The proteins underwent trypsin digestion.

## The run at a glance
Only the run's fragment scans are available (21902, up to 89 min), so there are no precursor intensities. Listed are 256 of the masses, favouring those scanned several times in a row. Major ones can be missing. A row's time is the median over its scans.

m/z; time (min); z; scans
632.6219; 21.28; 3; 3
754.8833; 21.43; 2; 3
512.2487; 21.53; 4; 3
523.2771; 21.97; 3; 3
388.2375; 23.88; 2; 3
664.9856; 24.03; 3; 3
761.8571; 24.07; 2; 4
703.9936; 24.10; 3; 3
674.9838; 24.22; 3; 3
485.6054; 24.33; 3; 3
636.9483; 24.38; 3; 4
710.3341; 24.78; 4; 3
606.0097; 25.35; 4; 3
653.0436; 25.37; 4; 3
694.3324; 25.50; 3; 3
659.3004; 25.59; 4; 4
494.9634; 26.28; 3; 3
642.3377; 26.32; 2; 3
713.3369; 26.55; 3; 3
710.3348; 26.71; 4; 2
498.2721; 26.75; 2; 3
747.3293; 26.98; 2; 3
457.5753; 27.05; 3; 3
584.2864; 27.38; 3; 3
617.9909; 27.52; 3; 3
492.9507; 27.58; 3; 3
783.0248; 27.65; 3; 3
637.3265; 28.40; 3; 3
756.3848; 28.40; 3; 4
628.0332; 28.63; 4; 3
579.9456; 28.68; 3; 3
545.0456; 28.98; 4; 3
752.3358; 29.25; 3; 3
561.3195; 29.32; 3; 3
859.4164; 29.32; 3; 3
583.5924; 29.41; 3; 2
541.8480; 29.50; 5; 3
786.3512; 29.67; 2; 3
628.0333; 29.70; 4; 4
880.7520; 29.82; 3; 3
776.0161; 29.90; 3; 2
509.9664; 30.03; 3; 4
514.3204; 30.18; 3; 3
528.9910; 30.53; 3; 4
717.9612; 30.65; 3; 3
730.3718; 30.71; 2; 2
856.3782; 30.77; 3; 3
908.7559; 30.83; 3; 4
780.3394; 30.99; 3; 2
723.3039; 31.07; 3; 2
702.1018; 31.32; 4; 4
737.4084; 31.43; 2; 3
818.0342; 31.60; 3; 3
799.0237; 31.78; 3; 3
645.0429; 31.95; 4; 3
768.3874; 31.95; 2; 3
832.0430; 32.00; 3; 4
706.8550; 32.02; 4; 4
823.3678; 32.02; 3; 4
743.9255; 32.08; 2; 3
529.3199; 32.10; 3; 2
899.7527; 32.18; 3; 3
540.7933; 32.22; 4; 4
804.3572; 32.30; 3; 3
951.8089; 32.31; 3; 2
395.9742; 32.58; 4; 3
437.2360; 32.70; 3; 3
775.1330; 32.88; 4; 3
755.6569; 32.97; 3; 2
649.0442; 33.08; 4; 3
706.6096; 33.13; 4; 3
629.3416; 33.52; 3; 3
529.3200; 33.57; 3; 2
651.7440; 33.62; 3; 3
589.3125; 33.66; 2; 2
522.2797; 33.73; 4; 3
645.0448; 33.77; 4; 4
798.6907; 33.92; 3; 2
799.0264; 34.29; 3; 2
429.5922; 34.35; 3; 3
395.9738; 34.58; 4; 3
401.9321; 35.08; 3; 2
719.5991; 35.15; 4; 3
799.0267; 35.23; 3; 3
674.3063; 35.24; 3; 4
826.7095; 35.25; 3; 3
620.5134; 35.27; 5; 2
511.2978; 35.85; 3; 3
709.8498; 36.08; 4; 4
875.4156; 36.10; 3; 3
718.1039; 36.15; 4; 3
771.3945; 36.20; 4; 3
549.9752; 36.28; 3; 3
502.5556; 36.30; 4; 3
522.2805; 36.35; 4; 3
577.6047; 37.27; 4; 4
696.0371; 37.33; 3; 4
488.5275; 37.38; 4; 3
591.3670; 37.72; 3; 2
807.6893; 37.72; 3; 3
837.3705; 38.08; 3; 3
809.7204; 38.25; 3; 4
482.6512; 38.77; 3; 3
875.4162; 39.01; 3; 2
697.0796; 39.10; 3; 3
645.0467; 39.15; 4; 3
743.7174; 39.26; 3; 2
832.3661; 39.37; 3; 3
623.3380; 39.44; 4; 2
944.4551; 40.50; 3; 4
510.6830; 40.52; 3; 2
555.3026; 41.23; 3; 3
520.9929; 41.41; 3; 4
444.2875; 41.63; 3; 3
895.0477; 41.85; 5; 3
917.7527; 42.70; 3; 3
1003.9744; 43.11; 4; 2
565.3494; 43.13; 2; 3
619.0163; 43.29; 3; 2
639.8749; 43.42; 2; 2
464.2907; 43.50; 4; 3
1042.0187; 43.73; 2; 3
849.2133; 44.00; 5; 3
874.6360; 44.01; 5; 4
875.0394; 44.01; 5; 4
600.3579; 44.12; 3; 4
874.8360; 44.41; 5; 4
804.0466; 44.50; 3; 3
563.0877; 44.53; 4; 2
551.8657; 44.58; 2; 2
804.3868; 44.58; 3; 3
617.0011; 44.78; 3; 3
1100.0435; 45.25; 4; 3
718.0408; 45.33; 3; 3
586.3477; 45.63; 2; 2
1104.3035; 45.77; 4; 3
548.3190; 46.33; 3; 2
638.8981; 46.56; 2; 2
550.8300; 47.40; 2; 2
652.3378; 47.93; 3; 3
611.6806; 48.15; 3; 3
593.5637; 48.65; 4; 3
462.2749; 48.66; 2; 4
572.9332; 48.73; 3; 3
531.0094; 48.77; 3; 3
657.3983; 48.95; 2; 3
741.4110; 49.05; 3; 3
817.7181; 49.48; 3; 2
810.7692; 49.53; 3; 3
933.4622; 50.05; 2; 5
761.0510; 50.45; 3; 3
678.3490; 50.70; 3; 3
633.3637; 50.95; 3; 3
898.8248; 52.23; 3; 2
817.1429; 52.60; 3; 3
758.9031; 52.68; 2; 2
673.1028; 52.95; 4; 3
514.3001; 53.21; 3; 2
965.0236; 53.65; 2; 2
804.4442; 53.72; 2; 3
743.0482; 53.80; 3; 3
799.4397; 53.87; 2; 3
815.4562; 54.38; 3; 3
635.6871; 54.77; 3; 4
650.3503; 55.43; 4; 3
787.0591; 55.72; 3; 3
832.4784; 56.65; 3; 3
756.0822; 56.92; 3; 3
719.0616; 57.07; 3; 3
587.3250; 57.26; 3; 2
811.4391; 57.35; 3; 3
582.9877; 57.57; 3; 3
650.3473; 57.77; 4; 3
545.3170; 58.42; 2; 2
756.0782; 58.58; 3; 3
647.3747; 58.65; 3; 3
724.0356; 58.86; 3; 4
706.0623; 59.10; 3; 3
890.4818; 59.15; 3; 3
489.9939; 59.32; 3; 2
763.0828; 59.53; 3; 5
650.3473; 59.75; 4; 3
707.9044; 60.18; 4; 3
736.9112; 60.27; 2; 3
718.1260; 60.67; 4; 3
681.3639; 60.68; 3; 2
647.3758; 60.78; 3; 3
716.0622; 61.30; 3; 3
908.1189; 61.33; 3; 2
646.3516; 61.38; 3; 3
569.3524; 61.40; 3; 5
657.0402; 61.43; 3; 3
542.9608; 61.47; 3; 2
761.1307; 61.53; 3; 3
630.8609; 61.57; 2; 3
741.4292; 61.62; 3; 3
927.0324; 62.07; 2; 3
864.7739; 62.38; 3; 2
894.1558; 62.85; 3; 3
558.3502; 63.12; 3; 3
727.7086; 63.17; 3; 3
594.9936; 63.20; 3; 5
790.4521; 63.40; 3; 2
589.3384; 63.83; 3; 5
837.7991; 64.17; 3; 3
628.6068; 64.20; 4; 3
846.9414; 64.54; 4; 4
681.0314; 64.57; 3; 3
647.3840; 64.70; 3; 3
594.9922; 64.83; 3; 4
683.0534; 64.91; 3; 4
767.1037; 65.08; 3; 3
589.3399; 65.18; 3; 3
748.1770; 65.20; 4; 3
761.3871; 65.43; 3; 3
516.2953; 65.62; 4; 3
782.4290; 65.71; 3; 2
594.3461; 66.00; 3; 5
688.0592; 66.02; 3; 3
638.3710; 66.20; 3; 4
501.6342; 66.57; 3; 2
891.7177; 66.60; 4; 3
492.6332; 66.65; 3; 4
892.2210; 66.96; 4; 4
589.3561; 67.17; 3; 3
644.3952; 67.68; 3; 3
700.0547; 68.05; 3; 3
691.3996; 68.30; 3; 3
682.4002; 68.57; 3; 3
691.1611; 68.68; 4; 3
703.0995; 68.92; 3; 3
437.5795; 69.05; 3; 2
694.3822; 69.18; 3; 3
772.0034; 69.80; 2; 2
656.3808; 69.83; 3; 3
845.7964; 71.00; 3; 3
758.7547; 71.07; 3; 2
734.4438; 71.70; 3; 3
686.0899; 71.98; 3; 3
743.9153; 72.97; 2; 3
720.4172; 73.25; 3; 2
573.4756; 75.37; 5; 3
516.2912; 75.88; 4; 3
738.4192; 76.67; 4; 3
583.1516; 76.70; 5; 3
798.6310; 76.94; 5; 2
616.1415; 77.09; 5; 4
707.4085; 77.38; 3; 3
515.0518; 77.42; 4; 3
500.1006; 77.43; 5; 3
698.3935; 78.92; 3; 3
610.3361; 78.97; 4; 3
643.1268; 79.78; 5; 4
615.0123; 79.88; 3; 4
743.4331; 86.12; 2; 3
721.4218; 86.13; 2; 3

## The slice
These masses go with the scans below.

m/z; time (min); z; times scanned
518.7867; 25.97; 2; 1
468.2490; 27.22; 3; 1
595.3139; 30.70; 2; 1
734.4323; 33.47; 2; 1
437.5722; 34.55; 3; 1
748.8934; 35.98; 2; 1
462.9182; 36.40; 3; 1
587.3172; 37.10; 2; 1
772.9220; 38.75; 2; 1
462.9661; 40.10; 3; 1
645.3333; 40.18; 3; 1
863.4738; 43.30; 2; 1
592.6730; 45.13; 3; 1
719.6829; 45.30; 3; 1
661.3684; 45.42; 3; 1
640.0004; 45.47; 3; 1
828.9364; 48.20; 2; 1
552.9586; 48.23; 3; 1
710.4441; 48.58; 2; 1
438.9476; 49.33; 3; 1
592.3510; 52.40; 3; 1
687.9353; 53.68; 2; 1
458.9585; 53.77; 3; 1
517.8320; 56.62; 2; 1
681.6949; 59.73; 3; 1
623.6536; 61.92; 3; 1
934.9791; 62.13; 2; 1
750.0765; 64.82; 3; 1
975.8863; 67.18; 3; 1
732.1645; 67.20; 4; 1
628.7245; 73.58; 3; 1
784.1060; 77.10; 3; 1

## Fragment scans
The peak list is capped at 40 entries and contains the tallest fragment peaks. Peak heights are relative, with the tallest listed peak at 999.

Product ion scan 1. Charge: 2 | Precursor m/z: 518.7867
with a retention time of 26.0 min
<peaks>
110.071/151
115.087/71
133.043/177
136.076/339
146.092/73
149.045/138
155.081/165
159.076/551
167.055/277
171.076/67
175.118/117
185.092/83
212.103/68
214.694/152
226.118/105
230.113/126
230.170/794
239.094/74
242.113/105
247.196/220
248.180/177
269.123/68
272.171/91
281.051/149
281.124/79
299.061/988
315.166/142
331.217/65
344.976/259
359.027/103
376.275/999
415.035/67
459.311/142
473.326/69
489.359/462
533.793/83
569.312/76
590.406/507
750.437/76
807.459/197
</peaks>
Plausible peptides:
1. SAAGC(cam)TIK(tmt) (confidence 0.99)
Labelled peaks: 133.043 -> immonium C(cam), 159.076 -> b2, 212.103 -> b3-H2O, 230.113 -> b3, 230.170 -> intact tag, 269.123 -> b4-H2O, 376.275 -> y1, 489.359 -> y2, 590.406 -> y3, 750.437 -> y4, 807.459 -> y5

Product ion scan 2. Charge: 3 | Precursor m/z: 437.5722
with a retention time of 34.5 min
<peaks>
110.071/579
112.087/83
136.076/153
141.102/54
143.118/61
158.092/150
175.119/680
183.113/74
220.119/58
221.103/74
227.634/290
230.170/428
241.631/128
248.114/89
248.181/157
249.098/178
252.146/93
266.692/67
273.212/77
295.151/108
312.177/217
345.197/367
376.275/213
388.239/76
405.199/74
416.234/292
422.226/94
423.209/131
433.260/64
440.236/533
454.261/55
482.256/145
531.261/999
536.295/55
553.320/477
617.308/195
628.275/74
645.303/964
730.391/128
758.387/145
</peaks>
Plausible peptides:
1. (tmt)-DADNLLQHR (confidence 0.99)
Labelled peaks: 110.071 -> immonium H, 112.087 -> immonium R-NH3, 158.092 -> y1-NH3, 175.119 -> y1, 230.170 -> intact tag, 295.151 -> y2-NH3, 312.177 -> y2, 345.197 -> b1, 388.239 -> a2, 416.234 -> b2, 422.226 -> y3-H2O, 423.209 -> y3-NH3, 440.236 -> y3, 531.261 -> b3, 536.295 -> y4-NH3, 553.320 -> y4, 617.308 -> a4, 628.275 -> b4-NH3, 645.303 -> b4, 730.391 -> a5, 758.387 -> b5

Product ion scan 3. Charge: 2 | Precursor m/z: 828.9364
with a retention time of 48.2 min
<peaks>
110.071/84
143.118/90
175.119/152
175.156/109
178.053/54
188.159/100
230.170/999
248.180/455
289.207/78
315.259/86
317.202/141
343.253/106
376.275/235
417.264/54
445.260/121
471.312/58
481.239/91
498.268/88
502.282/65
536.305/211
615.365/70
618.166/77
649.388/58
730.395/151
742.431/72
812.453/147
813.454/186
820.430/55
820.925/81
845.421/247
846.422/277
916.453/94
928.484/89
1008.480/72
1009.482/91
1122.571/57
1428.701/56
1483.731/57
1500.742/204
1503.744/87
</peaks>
Plausible peptides:
1. (tmt)-SQGLDDYIC(cam)K(tmt) (confidence 0.99)
Labelled peaks: 230.170 -> intact tag, 289.207 -> a1, 317.202 -> b1, 376.275 -> y1, 417.264 -> a2, 445.260 -> b2, 502.282 -> b3, 536.305 -> y2, 615.365 -> b4, 649.388 -> y3, 730.395 -> b5, 812.453 -> y4, 820.430 -> precursor-NH3²⁺, 820.925 -> precursor-NH3²⁺ isotope, 845.421 -> b6, 1008.480 -> b7, 1009.482 -> b7 isotope

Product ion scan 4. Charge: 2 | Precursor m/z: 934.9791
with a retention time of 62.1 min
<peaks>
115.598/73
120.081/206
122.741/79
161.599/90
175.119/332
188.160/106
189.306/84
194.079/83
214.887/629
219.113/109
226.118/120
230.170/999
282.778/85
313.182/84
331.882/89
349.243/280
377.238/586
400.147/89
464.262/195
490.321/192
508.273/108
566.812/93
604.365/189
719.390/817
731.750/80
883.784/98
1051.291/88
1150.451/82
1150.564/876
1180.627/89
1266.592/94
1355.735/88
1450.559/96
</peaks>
Plausible peptides:
1. (tmt)-FLNDPQAFNEAFAR (confidence 0.90)
Labelled peaks: 120.081 -> immonium F, 175.119 -> y1, 219.113 -> internal AF, 226.118 -> internal PQ, 230.170 -> intact tag, 349.243 -> a1, 377.238 -> b1, 464.262 -> y4, 490.321 -> b2, 604.365 -> b3, 719.390 -> b4, 1150.564 -> y10

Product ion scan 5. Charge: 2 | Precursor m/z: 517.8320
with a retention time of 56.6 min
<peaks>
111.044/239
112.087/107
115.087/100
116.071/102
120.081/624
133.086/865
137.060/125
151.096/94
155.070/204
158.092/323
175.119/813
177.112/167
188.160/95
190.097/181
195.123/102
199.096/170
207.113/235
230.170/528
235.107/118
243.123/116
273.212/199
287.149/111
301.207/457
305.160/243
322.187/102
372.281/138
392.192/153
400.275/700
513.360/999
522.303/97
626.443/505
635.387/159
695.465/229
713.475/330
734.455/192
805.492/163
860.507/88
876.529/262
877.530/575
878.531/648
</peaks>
Plausible peptides:
1. (tmt)-AVLLSFR (confidence 0.99)
Labelled peaks: 112.087 -> immonium R-NH3, 120.081 -> immonium F, 158.092 -> y1-NH3, 175.119 -> y1, 207.113 -> internal SF-CO, 230.170 -> intact tag, 235.107 -> internal SF, 273.212 -> a1, 301.207 -> b1, 305.160 -> y2-NH3, 322.187 -> y2, 372.281 -> a2, 392.192 -> y3-NH3, 400.275 -> b2, 513.360 -> b3, 522.303 -> y4, 626.443 -> b4, 635.387 -> y5, 695.465 -> b5-H2O, 713.475 -> b5, 734.455 -> y6

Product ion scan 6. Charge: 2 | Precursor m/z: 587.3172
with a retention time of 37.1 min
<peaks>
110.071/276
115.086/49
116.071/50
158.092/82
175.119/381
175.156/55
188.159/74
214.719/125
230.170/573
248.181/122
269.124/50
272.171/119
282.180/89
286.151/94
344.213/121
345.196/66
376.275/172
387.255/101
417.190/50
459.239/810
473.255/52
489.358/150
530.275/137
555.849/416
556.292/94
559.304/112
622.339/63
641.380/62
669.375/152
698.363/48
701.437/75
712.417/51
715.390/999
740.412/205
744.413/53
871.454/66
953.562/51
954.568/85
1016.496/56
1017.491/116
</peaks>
Plausible peptides:
1. (tmt)-NDPLAMQR (confidence 0.99)
Labelled peaks: 158.092 -> y1-NH3, 175.119 -> y1, 230.170 -> intact tag, 282.180 -> internal PLA, 286.151 -> y2-NH3, 344.213 -> b1, 417.190 -> y3-NH3, 459.239 -> b2, 556.292 -> b3, 641.380 -> a4, 669.375 -> b4, 698.363 -> y6-NH3, 712.417 -> a5, 715.390 -> y6, 740.412 -> b5, 871.454 -> b6

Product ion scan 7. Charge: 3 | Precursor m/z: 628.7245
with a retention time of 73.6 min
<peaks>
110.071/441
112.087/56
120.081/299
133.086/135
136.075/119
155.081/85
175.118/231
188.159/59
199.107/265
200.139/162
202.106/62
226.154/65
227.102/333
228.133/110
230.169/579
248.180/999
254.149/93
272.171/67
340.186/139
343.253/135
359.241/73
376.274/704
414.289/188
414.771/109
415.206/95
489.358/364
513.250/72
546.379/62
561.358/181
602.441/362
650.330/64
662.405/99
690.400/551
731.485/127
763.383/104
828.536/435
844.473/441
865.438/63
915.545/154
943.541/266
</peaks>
Plausible peptides:
1. (tmt)-LAFEPGVIPELLK(tmt) (confidence 0.99)
Labelled peaks: 120.081 -> immonium F, 155.081 -> internal PG, 199.107 -> internal EP-CO, 227.102 -> internal EP, 230.169 -> intact tag, 254.149 -> internal PGV, 340.186 -> internal IPE, 343.253 -> b1, 376.274 -> y1, 414.289 -> b2, 414.771 -> y5²⁺, 489.358 -> y2, 561.358 -> b3, 602.441 -> y3, 662.405 -> y10²⁺, 690.400 -> b4, 731.485 -> y4, 828.536 -> y5, 844.473 -> b6, 915.545 -> a7, 943.541 -> b7

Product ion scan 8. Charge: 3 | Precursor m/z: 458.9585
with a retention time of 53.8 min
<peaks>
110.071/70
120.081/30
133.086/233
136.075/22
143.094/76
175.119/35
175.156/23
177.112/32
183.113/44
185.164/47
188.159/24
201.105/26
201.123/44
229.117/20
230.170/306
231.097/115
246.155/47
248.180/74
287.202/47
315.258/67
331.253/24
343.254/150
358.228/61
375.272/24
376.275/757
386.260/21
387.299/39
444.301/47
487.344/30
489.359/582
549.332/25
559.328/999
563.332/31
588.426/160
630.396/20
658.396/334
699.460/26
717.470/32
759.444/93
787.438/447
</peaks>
Plausible peptides:
1. (tmt)-ITDVEVLK(tmt) (confidence 0.99)
Labelled peaks: 201.123 -> internal VE-CO, 229.117 -> internal VE, 230.170 -> intact tag, 315.258 -> a1, 343.254 -> b1, 376.275 -> y1, 444.301 -> b2, 489.359 -> y2, 559.328 -> b3, 588.426 -> y3, 658.396 -> b4, 699.460 -> y4-H2O, 717.470 -> y4, 759.444 -> a5, 787.438 -> b5

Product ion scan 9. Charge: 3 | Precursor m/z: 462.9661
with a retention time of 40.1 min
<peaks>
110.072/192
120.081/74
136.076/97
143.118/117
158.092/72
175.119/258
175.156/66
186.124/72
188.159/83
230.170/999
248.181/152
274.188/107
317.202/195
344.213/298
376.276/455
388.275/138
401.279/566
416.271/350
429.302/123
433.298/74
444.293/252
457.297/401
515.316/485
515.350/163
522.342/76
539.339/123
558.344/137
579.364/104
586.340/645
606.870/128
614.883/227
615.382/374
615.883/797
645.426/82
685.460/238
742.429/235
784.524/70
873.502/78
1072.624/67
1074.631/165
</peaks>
Plausible peptides:
1. (tmt)-NLEVGIRK(tmt) (confidence 0.99)
Labelled peaks: 230.170 -> intact tag, 344.213 -> b1, 376.276 -> y1, 401.279 -> y5²⁺, 429.302 -> a2, 457.297 -> b2, 515.350 -> y2-NH3, 522.342 -> y7²⁺, 558.344 -> a3, 586.340 -> b3, 685.460 -> y4-NH3, 742.429 -> b5, 784.524 -> y5-NH3

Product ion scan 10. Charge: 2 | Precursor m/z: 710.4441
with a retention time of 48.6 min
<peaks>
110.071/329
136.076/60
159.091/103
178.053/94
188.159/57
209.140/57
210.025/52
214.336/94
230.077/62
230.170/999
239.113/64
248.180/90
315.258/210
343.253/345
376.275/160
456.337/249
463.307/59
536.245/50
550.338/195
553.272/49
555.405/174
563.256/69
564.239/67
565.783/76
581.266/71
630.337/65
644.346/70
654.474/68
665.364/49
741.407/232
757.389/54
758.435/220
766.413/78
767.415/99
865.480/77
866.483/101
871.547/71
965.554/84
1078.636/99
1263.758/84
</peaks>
Plausible peptides:
1. (tmt)-IIVVTDSSK(tmt) (confidence 0.99)
Labelled peaks: 230.170 -> intact tag, 315.258 -> a1, 343.253 -> b1, 376.275 -> y1, 456.337 -> b2, 463.307 -> y2, 550.338 -> y3, 555.405 -> b3, 654.474 -> b4, 665.364 -> y4, 766.413 -> y5, 865.480 -> y6

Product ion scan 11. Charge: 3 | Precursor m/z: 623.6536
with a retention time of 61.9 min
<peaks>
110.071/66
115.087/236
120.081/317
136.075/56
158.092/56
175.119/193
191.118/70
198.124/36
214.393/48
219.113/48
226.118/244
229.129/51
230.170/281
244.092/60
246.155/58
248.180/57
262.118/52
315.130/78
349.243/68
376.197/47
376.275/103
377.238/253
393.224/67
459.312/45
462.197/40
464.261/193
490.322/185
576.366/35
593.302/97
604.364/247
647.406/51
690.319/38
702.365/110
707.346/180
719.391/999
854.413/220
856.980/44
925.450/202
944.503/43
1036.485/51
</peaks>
Same neutral mass as scan 4, at another charge and at about the same time. The peaks in common include that scan's b1, b2, b3, b4, y1 and y4.
Plausible peptides:
1. (tmt)-FLNDPQAFNEAFAR (confidence 0.99)
Labelled peaks: 120.081 -> immonium F, 158.092 -> y1-NH3, 175.119 -> y1, 191.118 -> internal AF-CO, 198.124 -> internal PQ-CO, 219.113 -> internal AF, 226.118 -> internal PQ, 229.129 -> y2-NH3, 230.170 -> intact tag, 244.092 -> internal NE, 246.155 -> y2, 262.118 -> internal FN, 315.130 -> internal NEA, 349.243 -> a1, 376.197 -> y3-NH3, 377.238 -> b1, 393.224 -> y3, 462.197 -> internal AFNE, 464.261 -> y4, 490.322 -> b2, 576.366 -> a3, 593.302 -> y5, 604.364 -> b3, 690.319 -> y12²⁺, 702.365 -> b4-NH3, 707.346 -> y6, 719.391 -> b4, 854.413 -> y7, 925.450 -> y8, 944.503 -> b6, 1036.485 -> y9-NH3

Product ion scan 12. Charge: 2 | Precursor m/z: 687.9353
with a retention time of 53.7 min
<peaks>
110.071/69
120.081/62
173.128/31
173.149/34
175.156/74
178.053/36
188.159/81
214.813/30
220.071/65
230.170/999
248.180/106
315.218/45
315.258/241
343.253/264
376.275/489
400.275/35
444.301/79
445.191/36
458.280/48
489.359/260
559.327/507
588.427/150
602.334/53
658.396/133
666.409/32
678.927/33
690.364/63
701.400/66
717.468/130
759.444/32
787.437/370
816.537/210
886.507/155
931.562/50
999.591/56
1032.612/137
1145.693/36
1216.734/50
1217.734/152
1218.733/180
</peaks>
The same neutral mass as scan 8, at another charge and at about the same time. The peaks in common include scan 8's b2, b3, b4, b5, y1, y2, y3 and y4.
Plausible peptides:
1. (tmt)-ITDVEVLK(tmt) (confidence 0.99)
Labelled peaks: 230.170 -> intact tag, 315.258 -> a1, 343.253 -> b1, 376.275 -> y1, 444.301 -> b2, 445.191 -> internal TDVE, 489.359 -> y2, 559.327 -> b3, 588.427 -> y3, 658.396 -> b4, 678.927 -> precursor-H2O²⁺, 717.468 -> y4, 759.444 -> a5, 787.437 -> b5, 816.537 -> y5, 886.507 -> b6, 931.562 -> y6, 999.591 -> b7, 1032.612 -> y7

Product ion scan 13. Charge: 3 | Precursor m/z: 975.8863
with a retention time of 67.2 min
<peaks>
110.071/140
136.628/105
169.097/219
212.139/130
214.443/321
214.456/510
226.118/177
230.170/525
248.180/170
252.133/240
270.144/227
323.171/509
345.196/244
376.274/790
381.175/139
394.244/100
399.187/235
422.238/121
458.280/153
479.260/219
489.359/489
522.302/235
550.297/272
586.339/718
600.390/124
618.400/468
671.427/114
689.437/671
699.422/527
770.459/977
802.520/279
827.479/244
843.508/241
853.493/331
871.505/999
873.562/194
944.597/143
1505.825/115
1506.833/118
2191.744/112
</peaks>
Plausible peptides:
1. (tmt)-DIQLATPPQVGAPATEYAALAELK(tmt) (confidence 0.99)
Labelled peaks: 169.097 -> internal AP, 226.118 -> internal PQ, 230.170 -> intact tag, 252.133 -> internal ATP-H2O, 270.144 -> internal ATP, 323.171 -> internal PPQ, 345.196 -> b1, 376.274 -> y1, 399.187 -> internal PATE, 422.238 -> internal PPQV, 458.280 -> b2, 479.260 -> internal PPQVG, 489.359 -> y2, 550.297 -> internal PPQVGA, 586.339 -> b3, 600.390 -> y3-H2O, 618.400 -> y3, 671.427 -> y4-H2O, 689.437 -> y4, 699.422 -> b4, 770.459 -> b5, 802.520 -> y5, 843.508 -> a6, 853.493 -> b6-H2O, 871.505 -> b6, 873.562 -> y6, 944.597 -> y7, 1505.825 -> y12, 1506.833 -> y12 isotope

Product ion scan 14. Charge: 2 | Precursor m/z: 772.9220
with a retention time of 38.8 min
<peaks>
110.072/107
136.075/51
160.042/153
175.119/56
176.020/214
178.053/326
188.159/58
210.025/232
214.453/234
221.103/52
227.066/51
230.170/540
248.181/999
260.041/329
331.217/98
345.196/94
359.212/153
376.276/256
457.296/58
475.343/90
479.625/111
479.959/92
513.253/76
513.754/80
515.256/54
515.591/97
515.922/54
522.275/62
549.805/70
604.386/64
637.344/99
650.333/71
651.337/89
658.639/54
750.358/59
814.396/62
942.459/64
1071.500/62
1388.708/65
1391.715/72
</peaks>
Plausible peptides:
1. (tmt)-EYQYQEVK(tmt) (confidence 0.99)
Labelled peaks: 136.075 -> immonium Y, 230.170 -> intact tag, 331.217 -> a1, 359.212 -> b1, 376.276 -> y1, 475.343 -> y2, 522.275 -> b2, 604.386 -> y3, 650.333 -> b3

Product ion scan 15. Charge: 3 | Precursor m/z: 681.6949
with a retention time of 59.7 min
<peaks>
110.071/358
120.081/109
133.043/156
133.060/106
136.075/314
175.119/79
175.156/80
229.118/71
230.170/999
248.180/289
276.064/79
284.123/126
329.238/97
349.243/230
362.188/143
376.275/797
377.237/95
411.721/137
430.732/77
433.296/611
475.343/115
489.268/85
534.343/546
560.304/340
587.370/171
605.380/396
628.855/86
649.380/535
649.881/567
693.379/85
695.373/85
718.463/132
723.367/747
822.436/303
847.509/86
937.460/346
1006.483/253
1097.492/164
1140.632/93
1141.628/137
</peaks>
Plausible peptides:
1. (tmt)-VC(cam)AYVDC(cam)VELATGK(tmt) (confidence 0.99)
Labelled peaks: 133.043 -> immonium C(cam), 136.075 -> immonium Y, 229.118 -> internal VE, 230.170 -> intact tag, 276.064 -> internal DC(cam), 329.238 -> b1, 376.275 -> y1, 433.296 -> y2, 489.268 -> b2, 534.343 -> y3, 560.304 -> b3, 587.370 -> y4-H2O, 605.380 -> y4, 695.373 -> a4, 718.463 -> y5, 723.367 -> b4, 822.436 -> b5, 847.509 -> y6, 937.460 -> b6, 1097.492 -> b7

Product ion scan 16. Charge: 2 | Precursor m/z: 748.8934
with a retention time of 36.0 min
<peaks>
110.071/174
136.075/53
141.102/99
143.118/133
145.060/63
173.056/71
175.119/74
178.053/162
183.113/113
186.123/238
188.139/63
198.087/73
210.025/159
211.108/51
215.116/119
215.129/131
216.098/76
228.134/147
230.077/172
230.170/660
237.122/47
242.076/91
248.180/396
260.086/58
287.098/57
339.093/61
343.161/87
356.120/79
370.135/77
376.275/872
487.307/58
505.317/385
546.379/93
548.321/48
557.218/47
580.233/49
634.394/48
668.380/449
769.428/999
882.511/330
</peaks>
Plausible peptides:
1. LNDGSQITYEK(tmt) (confidence 0.99)
Labelled peaks: 136.075 -> immonium Y, 145.060 -> internal GS, 173.056 -> internal DG, 198.087 -> internal SQ-H2O, 211.108 -> b2-NH3, 216.098 -> internal SQ, 228.134 -> b2, 230.077 -> internal ND, 230.170 -> intact tag, 242.076 -> internal DGS-H2O, 260.086 -> internal DGS, 287.098 -> internal NDG, 343.161 -> b3, 376.275 -> y1, 487.307 -> y2-H2O, 505.317 -> y2, 668.380 -> y3, 769.428 -> y4, 882.511 -> y5

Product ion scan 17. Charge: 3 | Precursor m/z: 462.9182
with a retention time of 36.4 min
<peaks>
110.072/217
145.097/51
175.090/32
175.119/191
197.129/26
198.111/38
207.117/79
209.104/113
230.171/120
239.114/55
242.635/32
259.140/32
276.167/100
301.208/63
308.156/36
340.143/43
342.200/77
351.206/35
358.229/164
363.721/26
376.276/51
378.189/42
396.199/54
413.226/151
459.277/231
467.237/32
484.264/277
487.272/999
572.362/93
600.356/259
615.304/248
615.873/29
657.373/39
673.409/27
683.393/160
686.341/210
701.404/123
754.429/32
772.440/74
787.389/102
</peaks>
Plausible peptides:
1. (tmt)-AGEITAMAHTR (confidence 0.99)
Labelled peaks: 110.072 -> immonium H, 175.119 -> y1, 198.111 -> y3-H2O²⁺, 207.117 -> y3²⁺, 209.104 -> internal AH, 230.171 -> intact tag, 239.114 -> internal HT, 242.635 -> y4²⁺, 259.140 -> y2-NH3, 276.167 -> y2, 301.208 -> b1, 308.156 -> y5²⁺, 340.143 -> internal MAH, 358.229 -> b2, 396.199 -> y3-NH3, 413.226 -> y3, 459.277 -> a3, 467.237 -> y4-NH3, 484.264 -> y4, 487.272 -> b3, 572.362 -> a4, 600.356 -> b4, 615.304 -> y5, 673.409 -> a5, 683.393 -> b5-H2O, 686.341 -> y6, 701.404 -> b5, 754.429 -> b6-H2O, 772.440 -> b6, 787.389 -> y7

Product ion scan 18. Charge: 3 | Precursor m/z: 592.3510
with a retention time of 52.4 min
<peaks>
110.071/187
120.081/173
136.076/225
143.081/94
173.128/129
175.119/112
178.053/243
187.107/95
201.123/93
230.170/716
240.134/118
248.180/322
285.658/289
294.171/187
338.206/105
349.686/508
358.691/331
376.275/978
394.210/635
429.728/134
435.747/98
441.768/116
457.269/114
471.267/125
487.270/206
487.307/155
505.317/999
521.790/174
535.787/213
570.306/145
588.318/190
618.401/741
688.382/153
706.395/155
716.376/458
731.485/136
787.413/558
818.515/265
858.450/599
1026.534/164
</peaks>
Plausible peptides:
1. (tmt)-EQTQAAVSLLEK(tmt) (confidence 0.99)
Labelled peaks: 143.081 -> internal AA, 173.128 -> internal SL-CO, 187.107 -> internal VS, 201.123 -> internal SL, 230.170 -> intact tag, 376.275 -> y1, 487.270 -> b2, 487.307 -> y2-H2O, 505.317 -> y2, 570.306 -> b3-H2O, 588.318 -> b3, 618.401 -> y3, 688.382 -> a4, 716.376 -> b4, 731.485 -> y4, 787.413 -> b5, 818.515 -> y5, 858.450 -> b6, 1026.534 -> b8-H2O

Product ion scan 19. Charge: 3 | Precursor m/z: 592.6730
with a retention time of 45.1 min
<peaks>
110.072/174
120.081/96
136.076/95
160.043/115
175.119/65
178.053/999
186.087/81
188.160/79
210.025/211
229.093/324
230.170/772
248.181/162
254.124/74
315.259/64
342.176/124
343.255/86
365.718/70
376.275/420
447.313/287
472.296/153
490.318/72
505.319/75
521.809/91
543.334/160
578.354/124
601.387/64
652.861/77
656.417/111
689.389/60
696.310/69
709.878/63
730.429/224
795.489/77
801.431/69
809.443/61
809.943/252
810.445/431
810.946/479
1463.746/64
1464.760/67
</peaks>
Plausible peptides:
1. (tmt)-LEALREEQMAK(tmt) (confidence 0.99)
Labelled peaks: 230.170 -> intact tag, 315.259 -> a1, 343.255 -> b1, 376.275 -> y1, 447.313 -> y2, 472.296 -> b2, 543.334 -> b3, 578.354 -> y3, 652.861 -> y9²⁺, 656.417 -> b4, 689.389 -> y4-NH3, 795.489 -> b5-NH3

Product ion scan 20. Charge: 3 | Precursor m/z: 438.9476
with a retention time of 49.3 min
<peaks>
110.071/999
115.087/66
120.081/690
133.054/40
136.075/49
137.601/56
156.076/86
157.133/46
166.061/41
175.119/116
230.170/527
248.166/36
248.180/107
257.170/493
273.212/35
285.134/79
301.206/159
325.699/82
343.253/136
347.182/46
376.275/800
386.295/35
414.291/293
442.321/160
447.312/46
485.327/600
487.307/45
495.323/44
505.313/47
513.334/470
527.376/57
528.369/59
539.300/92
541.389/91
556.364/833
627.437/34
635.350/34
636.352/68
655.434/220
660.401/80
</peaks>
Plausible peptides:
1. (tmt)-AIAAVFHK(tmt) (confidence 0.99)
Labelled peaks: 110.071 -> immonium H, 120.081 -> immonium F, 230.170 -> intact tag, 257.170 -> y2²⁺, 273.212 -> a1, 285.134 -> internal FH, 301.206 -> b1, 376.275 -> y1, 386.295 -> a2, 414.291 -> b2, 485.327 -> b3, 495.323 -> y2-H2O, 513.334 -> y2, 528.369 -> a4, 556.364 -> b4, 627.437 -> a5, 655.434 -> b5, 660.401 -> y3

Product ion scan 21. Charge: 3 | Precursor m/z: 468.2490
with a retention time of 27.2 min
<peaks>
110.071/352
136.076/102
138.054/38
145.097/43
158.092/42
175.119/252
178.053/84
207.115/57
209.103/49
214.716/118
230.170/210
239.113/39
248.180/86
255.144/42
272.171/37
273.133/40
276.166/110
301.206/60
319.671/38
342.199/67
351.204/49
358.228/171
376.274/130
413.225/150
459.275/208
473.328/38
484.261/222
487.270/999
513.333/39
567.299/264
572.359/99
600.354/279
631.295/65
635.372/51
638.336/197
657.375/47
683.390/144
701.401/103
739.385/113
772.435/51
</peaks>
Compared with scan 17, this peptide measures about 15.99 Da heavier. Shared peaks include that scan's b4, b5, b6, y1, y2, y3, y3²⁺ and y4. Moved by the same mass: scan 17's y5 to 631.295.
Plausible peptides:
1. (tmt)-AGEITAM(ox)AHTR (confidence 0.99)
Labelled peaks: 110.071 -> immonium H, 158.092 -> y1-NH3, 175.119 -> y1, 207.115 -> y3²⁺, 209.103 -> internal AH, 230.170 -> intact tag, 239.113 -> internal HT, 276.166 -> y2, 301.206 -> b1, 358.228 -> b2, 413.225 -> y3, 459.275 -> a3, 484.261 -> y4, 487.270 -> b3, 567.299 -> y5-CH4SO, 572.359 -> a4, 600.354 -> b4, 631.295 -> y5, 638.336 -> y6-CH4SO, 683.390 -> b5-H2O, 701.401 -> b5, 739.385 -> y7-CH4SO, 772.435 -> b6

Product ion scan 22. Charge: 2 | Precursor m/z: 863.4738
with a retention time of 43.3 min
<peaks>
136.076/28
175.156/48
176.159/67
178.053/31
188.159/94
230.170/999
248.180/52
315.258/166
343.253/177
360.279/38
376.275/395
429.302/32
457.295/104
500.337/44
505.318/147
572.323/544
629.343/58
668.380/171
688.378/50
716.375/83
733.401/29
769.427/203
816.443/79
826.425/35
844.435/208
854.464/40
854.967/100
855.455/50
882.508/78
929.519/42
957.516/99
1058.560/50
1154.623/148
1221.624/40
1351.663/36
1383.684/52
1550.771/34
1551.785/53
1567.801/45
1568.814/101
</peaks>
Compared with scan 16, the neutral mass is about 229.16 Da heavier. Recurring here: that scan's y1, y2, y3, y4 and y5. Shifted by that mass: scan 16's b2 to 457.295, b3 to 572.323.
Plausible peptides:
1. (tmt)-LNDGSQITYEK(tmt) (confidence 0.99)
Labelled peaks: 136.076 -> immonium Y, 230.170 -> intact tag, 315.258 -> a1, 343.253 -> b1, 376.275 -> y1, 429.302 -> a2, 457.295 -> b2, 505.318 -> y2, 572.323 -> b3, 629.343 -> b4, 668.380 -> y3, 688.378 -> a5, 716.375 -> b5, 769.427 -> y4, 816.443 -> a6, 826.425 -> b6-H2O, 844.435 -> b6, 854.464 -> precursor-H2O²⁺, 854.967 -> precursor-NH3²⁺, 882.508 -> y5, 929.519 -> a7, 957.516 -> b7, 1058.560 -> b8, 1154.623 -> y8, 1221.624 -> b9, 1383.684 -> y10

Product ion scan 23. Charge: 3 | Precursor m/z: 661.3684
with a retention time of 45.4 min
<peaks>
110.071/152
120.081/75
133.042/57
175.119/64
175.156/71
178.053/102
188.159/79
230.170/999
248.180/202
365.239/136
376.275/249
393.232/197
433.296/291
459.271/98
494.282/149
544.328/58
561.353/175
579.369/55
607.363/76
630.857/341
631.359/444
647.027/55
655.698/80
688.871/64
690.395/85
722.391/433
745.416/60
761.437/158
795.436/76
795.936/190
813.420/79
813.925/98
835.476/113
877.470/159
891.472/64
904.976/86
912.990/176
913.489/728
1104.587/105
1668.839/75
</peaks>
Plausible peptides:
1. (tmt)-YTIDLTERAEQGK(tmt) (confidence 0.99)
Labelled peaks: 230.170 -> intact tag, 365.239 -> a1, 376.275 -> y1, 393.232 -> b1, 433.296 -> y2, 459.271 -> y6²⁺, 494.282 -> b2, 544.328 -> y3-NH3, 561.353 -> y3, 579.369 -> a3, 607.363 -> b3, 630.857 -> y9²⁺, 631.359 -> y9²⁺ isotope, 655.698 -> precursor-NH3³⁺, 690.395 -> y4, 722.391 -> b4, 761.437 -> y5, 795.436 -> y12²⁺, 835.476 -> b5

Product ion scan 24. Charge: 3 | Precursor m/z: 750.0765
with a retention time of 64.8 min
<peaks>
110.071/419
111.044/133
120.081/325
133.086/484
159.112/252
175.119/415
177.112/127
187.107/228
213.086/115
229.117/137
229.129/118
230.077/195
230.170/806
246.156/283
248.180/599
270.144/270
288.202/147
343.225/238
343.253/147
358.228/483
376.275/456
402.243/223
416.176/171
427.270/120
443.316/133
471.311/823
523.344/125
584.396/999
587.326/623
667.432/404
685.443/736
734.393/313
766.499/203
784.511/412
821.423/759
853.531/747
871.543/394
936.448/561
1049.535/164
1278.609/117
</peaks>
Plausible peptides:
1. (tmt)-QIITVSVNDLDSFGQGVAR (confidence 0.99)
Labelled peaks: 120.081 -> immonium F, 159.112 -> internal VS-CO, 175.119 -> y1, 187.107 -> internal VS, 229.117 -> internal DL, 229.129 -> y2-NH3, 230.077 -> internal ND, 230.170 -> intact tag, 246.156 -> y2, 358.228 -> b1, 402.243 -> y4, 416.176 -> internal SVND, 443.316 -> a2, 471.311 -> b2, 584.396 -> b3, 587.326 -> y6, 667.432 -> b4-H2O, 685.443 -> b4, 734.393 -> y7, 766.499 -> b5-H2O, 784.511 -> b5, 821.423 -> y8, 853.531 -> b6-H2O, 871.543 -> b6, 936.448 -> y9, 1049.535 -> y10, 1278.609 -> y12

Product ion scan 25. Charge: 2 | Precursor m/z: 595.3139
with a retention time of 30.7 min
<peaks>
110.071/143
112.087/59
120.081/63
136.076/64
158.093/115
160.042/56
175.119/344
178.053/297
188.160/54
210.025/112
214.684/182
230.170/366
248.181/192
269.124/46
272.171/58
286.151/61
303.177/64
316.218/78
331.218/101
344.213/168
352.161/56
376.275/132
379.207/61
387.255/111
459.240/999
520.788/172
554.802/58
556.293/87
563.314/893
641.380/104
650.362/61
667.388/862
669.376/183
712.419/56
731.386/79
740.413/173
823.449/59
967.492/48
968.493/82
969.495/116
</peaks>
Relative to scan 6, the neutral mass is about 15.99 Da heavier. The peaks in common include scan 6's b1, b2, b3, b4, b5 and y1. Shifted by that mass: scan 6's y6 to 731.386.
Plausible peptides:
1. (tmt)-NDPLAM(ox)QR (confidence 0.99)
Labelled peaks: 112.087 -> immonium R-NH3, 158.093 -> y1-NH3, 175.119 -> y1, 230.170 -> intact tag, 286.151 -> y2-NH3, 303.177 -> y2, 316.218 -> a1, 344.213 -> b1, 459.240 -> b2, 556.293 -> b3, 563.314 -> precursor-CH4SO²⁺, 641.380 -> a4, 667.388 -> y6-CH4SO, 669.376 -> b4, 712.419 -> a5, 731.386 -> y6, 740.413 -> b5, 823.449 -> b6-CH4SO

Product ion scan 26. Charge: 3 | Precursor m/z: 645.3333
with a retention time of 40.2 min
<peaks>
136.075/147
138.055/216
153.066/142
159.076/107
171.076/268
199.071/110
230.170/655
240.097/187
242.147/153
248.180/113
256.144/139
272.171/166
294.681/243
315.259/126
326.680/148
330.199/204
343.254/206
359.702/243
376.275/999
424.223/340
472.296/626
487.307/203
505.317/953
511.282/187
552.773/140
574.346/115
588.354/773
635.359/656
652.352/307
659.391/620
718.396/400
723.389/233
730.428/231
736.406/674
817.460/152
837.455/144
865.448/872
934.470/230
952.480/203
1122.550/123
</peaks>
Plausible peptides:
1. (tmt)-IEYTESTSAAM(ox)EK(tmt) (confidence 0.99)
Labelled peaks: 136.075 -> immonium Y, 159.076 -> internal SA, 230.170 -> intact tag, 294.681 -> y3-CH4SO²⁺, 315.259 -> a1, 326.680 -> y3²⁺, 343.254 -> b1, 376.275 -> y1, 472.296 -> b2, 487.307 -> y2-H2O, 505.317 -> y2, 588.354 -> y3-CH4SO, 635.359 -> b3, 652.352 -> y3, 659.391 -> y4-CH4SO, 718.396 -> b4-H2O, 723.389 -> y4, 730.428 -> y5-CH4SO, 736.406 -> b4, 817.460 -> y6-CH4SO, 837.455 -> a5, 865.448 -> b5, 934.470 -> b6-H2O, 952.480 -> b6, 1122.550 -> b8-H2O

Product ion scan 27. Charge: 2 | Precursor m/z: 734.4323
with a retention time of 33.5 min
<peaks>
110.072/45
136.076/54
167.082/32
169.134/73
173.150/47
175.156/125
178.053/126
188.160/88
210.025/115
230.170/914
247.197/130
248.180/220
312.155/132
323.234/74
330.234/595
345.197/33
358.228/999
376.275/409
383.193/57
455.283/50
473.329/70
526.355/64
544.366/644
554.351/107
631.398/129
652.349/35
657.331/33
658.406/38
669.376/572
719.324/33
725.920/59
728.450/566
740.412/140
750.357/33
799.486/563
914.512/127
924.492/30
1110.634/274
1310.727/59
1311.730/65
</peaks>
Plausible peptides:
1. (tmt)-QPVDAPSPAK(tmt) (confidence 0.99)
Labelled peaks: 230.170 -> intact tag, 312.155 -> internal PVD, 330.234 -> a1, 358.228 -> b1, 376.275 -> y1, 383.193 -> internal PVDA, 455.283 -> b2, 526.355 -> a3, 544.366 -> y3, 554.351 -> b3, 631.398 -> y4, 652.349 -> b4-NH3, 669.376 -> b4, 725.920 -> precursor-NH3²⁺, 728.450 -> y5, 740.412 -> b5, 799.486 -> y6, 914.512 -> y7, 924.492 -> b7, 1110.634 -> y9

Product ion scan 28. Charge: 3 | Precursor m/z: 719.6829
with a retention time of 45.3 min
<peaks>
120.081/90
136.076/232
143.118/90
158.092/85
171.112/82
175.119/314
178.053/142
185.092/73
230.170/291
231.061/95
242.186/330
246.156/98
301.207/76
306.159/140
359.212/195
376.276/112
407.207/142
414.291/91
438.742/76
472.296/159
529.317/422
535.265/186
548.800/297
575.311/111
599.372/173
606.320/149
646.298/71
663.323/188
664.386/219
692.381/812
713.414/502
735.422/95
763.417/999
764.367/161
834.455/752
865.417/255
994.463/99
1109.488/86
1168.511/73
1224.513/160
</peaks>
Plausible peptides:
1. (tmt)-ELGYAAVDDETTQQTMR (confidence 0.99)
Labelled peaks: 136.076 -> immonium Y, 143.118 -> internal LG-CO, 158.092 -> y1-NH3, 171.112 -> internal LG, 175.119 -> y1, 230.170 -> intact tag, 231.061 -> internal DD, 306.159 -> y2, 359.212 -> b1, 407.207 -> y3, 472.296 -> b2, 529.317 -> b3, 535.265 -> y4, 646.298 -> y5-NH3, 663.323 -> y5, 664.386 -> a4, 692.381 -> b4, 735.422 -> a5, 763.417 -> b5, 764.367 -> y6, 834.455 -> b6, 865.417 -> y7, 994.463 -> y8, 1109.488 -> y9, 1224.513 -> y10

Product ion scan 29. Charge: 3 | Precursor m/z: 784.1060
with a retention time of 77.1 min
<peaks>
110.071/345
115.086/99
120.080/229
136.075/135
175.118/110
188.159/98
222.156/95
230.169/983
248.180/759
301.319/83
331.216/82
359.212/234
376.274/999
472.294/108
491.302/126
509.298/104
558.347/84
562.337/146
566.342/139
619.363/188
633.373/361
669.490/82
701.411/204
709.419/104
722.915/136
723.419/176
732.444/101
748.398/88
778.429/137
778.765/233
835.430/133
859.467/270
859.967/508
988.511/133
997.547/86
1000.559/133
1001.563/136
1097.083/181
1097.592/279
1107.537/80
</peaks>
Plausible peptides:
1. (tmt)-EIFLRELISNASDAADK(tmt) (confidence 0.99)
Labelled peaks: 120.080 -> immonium F, 230.169 -> intact tag, 331.216 -> a1, 359.212 -> b1, 376.274 -> y1, 472.294 -> b2, 491.302 -> y2, 509.298 -> b6²⁺, 562.337 -> y3, 619.363 -> b3, 633.373 -> y4, 722.915 -> b10²⁺, 723.419 -> b10²⁺ isotope, 732.444 -> b4, 748.398 -> y5, 778.429 -> precursor-NH3³⁺, 778.765 -> precursor-NH3³⁺ isotope, 835.430 -> y6, 859.467 -> b13²⁺, 859.967 -> b13²⁺ isotope, 1000.559 -> b6-NH3, 1001.563 -> b6-NH3 isotope, 1107.537 -> y9

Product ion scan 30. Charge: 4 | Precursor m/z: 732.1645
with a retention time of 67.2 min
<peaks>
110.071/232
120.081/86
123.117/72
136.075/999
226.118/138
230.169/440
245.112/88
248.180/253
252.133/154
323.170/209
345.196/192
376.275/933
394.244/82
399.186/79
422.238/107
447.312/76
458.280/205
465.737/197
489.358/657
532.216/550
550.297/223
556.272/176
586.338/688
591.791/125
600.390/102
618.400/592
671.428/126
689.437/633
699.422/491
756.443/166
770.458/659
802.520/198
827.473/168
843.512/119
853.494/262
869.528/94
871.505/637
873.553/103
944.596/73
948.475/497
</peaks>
Same neutral mass as scan 13, at another charge and at about the same time. Recurring here: scan 13's b6, y1, y2, y3, y4, y5, y6 and y7.
Plausible peptides:
1. (tmt)-DIQLATPPQVGAPATEYAALAELK(tmt) (confidence 0.99)
Labelled peaks: 136.075 -> immonium Y, 226.118 -> internal PQ, 230.169 -> intact tag, 323.170 -> internal PPQ, 345.196 -> b1, 376.275 -> y1, 399.186 -> internal PATE, 422.238 -> internal PPQV, 458.280 -> b2, 489.358 -> y2, 550.297 -> internal PPQVGA, 586.338 -> b3, 600.390 -> y3-H2O, 618.400 -> y3, 671.428 -> y4-H2O, 689.437 -> y4, 699.422 -> b4, 770.458 -> b5, 802.520 -> y5, 843.512 -> a6, 853.494 -> b6-H2O, 871.505 -> b6, 873.553 -> y6, 944.596 -> y7

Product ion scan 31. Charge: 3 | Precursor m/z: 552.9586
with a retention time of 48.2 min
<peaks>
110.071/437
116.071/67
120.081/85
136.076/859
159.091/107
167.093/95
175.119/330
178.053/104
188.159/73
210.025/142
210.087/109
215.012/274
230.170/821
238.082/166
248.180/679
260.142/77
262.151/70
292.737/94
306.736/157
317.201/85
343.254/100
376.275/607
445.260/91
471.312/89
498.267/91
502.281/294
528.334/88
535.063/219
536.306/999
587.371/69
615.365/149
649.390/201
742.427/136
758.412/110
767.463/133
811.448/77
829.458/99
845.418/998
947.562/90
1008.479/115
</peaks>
The same neutral mass as scan 3, at another charge and at about the same time. Recurring here: scan 3's b2, b3, b4, b6, b7, y1, y2 and y3.
Plausible peptides:
1. (tmt)-SQGLDDYIC(cam)K(tmt) (confidence 0.99)
Labelled peaks: 136.076 -> immonium Y, 230.170 -> intact tag, 260.142 -> y2-NH3²⁺, 317.201 -> b1, 376.275 -> y1, 445.260 -> b2, 502.281 -> b3, 536.306 -> y2, 587.371 -> a4, 615.365 -> b4, 649.390 -> y3, 845.418 -> b6, 1008.479 -> b7

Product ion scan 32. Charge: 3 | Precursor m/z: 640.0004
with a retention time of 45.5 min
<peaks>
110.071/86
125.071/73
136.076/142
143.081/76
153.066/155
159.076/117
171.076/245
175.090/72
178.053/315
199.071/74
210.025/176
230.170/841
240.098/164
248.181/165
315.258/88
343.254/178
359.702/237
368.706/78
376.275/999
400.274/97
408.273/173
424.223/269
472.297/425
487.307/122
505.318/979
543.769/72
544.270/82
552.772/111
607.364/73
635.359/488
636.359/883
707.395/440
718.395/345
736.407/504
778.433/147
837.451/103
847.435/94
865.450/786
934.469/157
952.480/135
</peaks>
Compared with scan 26, this peptide measures about 16.00 Da lighter. Recurring here: that scan's b1, b2, b3, b4, b5, b6, y1 and y2. Moved by the same mass: scan 26's y3 to 636.359, y4 to 707.395.
Plausible peptides:
1. (tmt)-IEYTESTSAAMEK(tmt) (confidence 0.99)
Labelled peaks: 136.076 -> immonium Y, 143.081 -> internal AA, 159.076 -> internal SA, 230.170 -> intact tag, 315.258 -> a1, 343.254 -> b1, 376.275 -> y1, 472.297 -> b2, 487.307 -> y2-H2O, 505.318 -> y2, 607.364 -> a3, 635.359 -> b3, 636.359 -> y3, 707.395 -> y4, 718.395 -> b4-H2O, 736.407 -> b4, 778.433 -> y5, 837.451 -> a5, 847.435 -> b5-H2O, 865.450 -> b5, 934.469 -> b6-H2O, 952.480 -> b6

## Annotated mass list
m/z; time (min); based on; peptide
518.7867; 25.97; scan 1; SAAGC(cam)TIK(tmt)
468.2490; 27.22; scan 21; (tmt)-AGEITAM(ox)AHTR
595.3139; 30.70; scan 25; (tmt)-NDPLAM(ox)QR
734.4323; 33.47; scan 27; (tmt)-QPVDAPSPAK(tmt)
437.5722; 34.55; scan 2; (tmt)-DADNLLQHR
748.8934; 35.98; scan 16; LNDGSQITYEK(tmt)
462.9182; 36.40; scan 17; (tmt)-AGEITAMAHTR
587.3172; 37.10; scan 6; (tmt)-NDPLAMQR
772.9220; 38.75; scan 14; (tmt)-EYQYQEVK(tmt)
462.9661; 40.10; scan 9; (tmt)-NLEVGIRK(tmt)
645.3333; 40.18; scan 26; (tmt)-IEYTESTSAAM(ox)EK(tmt)
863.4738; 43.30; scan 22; (tmt)-LNDGSQITYEK(tmt)
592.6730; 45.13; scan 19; (tmt)-LEALREEQMAK(tmt)
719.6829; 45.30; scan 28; (tmt)-ELGYAAVDDETTQQTMR
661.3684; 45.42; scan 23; (tmt)-YTIDLTERAEQGK(tmt)
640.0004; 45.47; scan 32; (tmt)-IEYTESTSAAMEK(tmt)
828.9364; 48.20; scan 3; (tmt)-SQGLDDYIC(cam)K(tmt)
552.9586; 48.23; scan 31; (tmt)-SQGLDDYIC(cam)K(tmt)
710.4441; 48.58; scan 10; (tmt)-IIVVTDSSK(tmt)
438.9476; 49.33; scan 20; (tmt)-AIAAVFHK(tmt)
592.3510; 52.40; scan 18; (tmt)-EQTQAAVSLLEK(tmt)
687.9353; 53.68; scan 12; (tmt)-ITDVEVLK(tmt)
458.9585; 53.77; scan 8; (tmt)-ITDVEVLK(tmt)
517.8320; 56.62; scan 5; (tmt)-AVLLSFR
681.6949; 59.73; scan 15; (tmt)-VC(cam)AYVDC(cam)VELATGK(tmt)
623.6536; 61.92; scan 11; (tmt)-FLNDPQAFNEAFAR
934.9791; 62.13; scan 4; (tmt)-FLNDPQAFNEAFAR
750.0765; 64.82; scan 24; (tmt)-QIITVSVNDLDSFGQGVAR
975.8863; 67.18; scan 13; (tmt)-DIQLATPPQVGAPATEYAALAELK(tmt)
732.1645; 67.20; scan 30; (tmt)-DIQLATPPQVGAPATEYAALAELK(tmt)
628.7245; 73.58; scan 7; (tmt)-LAFEPGVIPELLK(tmt)
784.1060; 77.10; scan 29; (tmt)-EIFLRELISNASDAADK(tmt)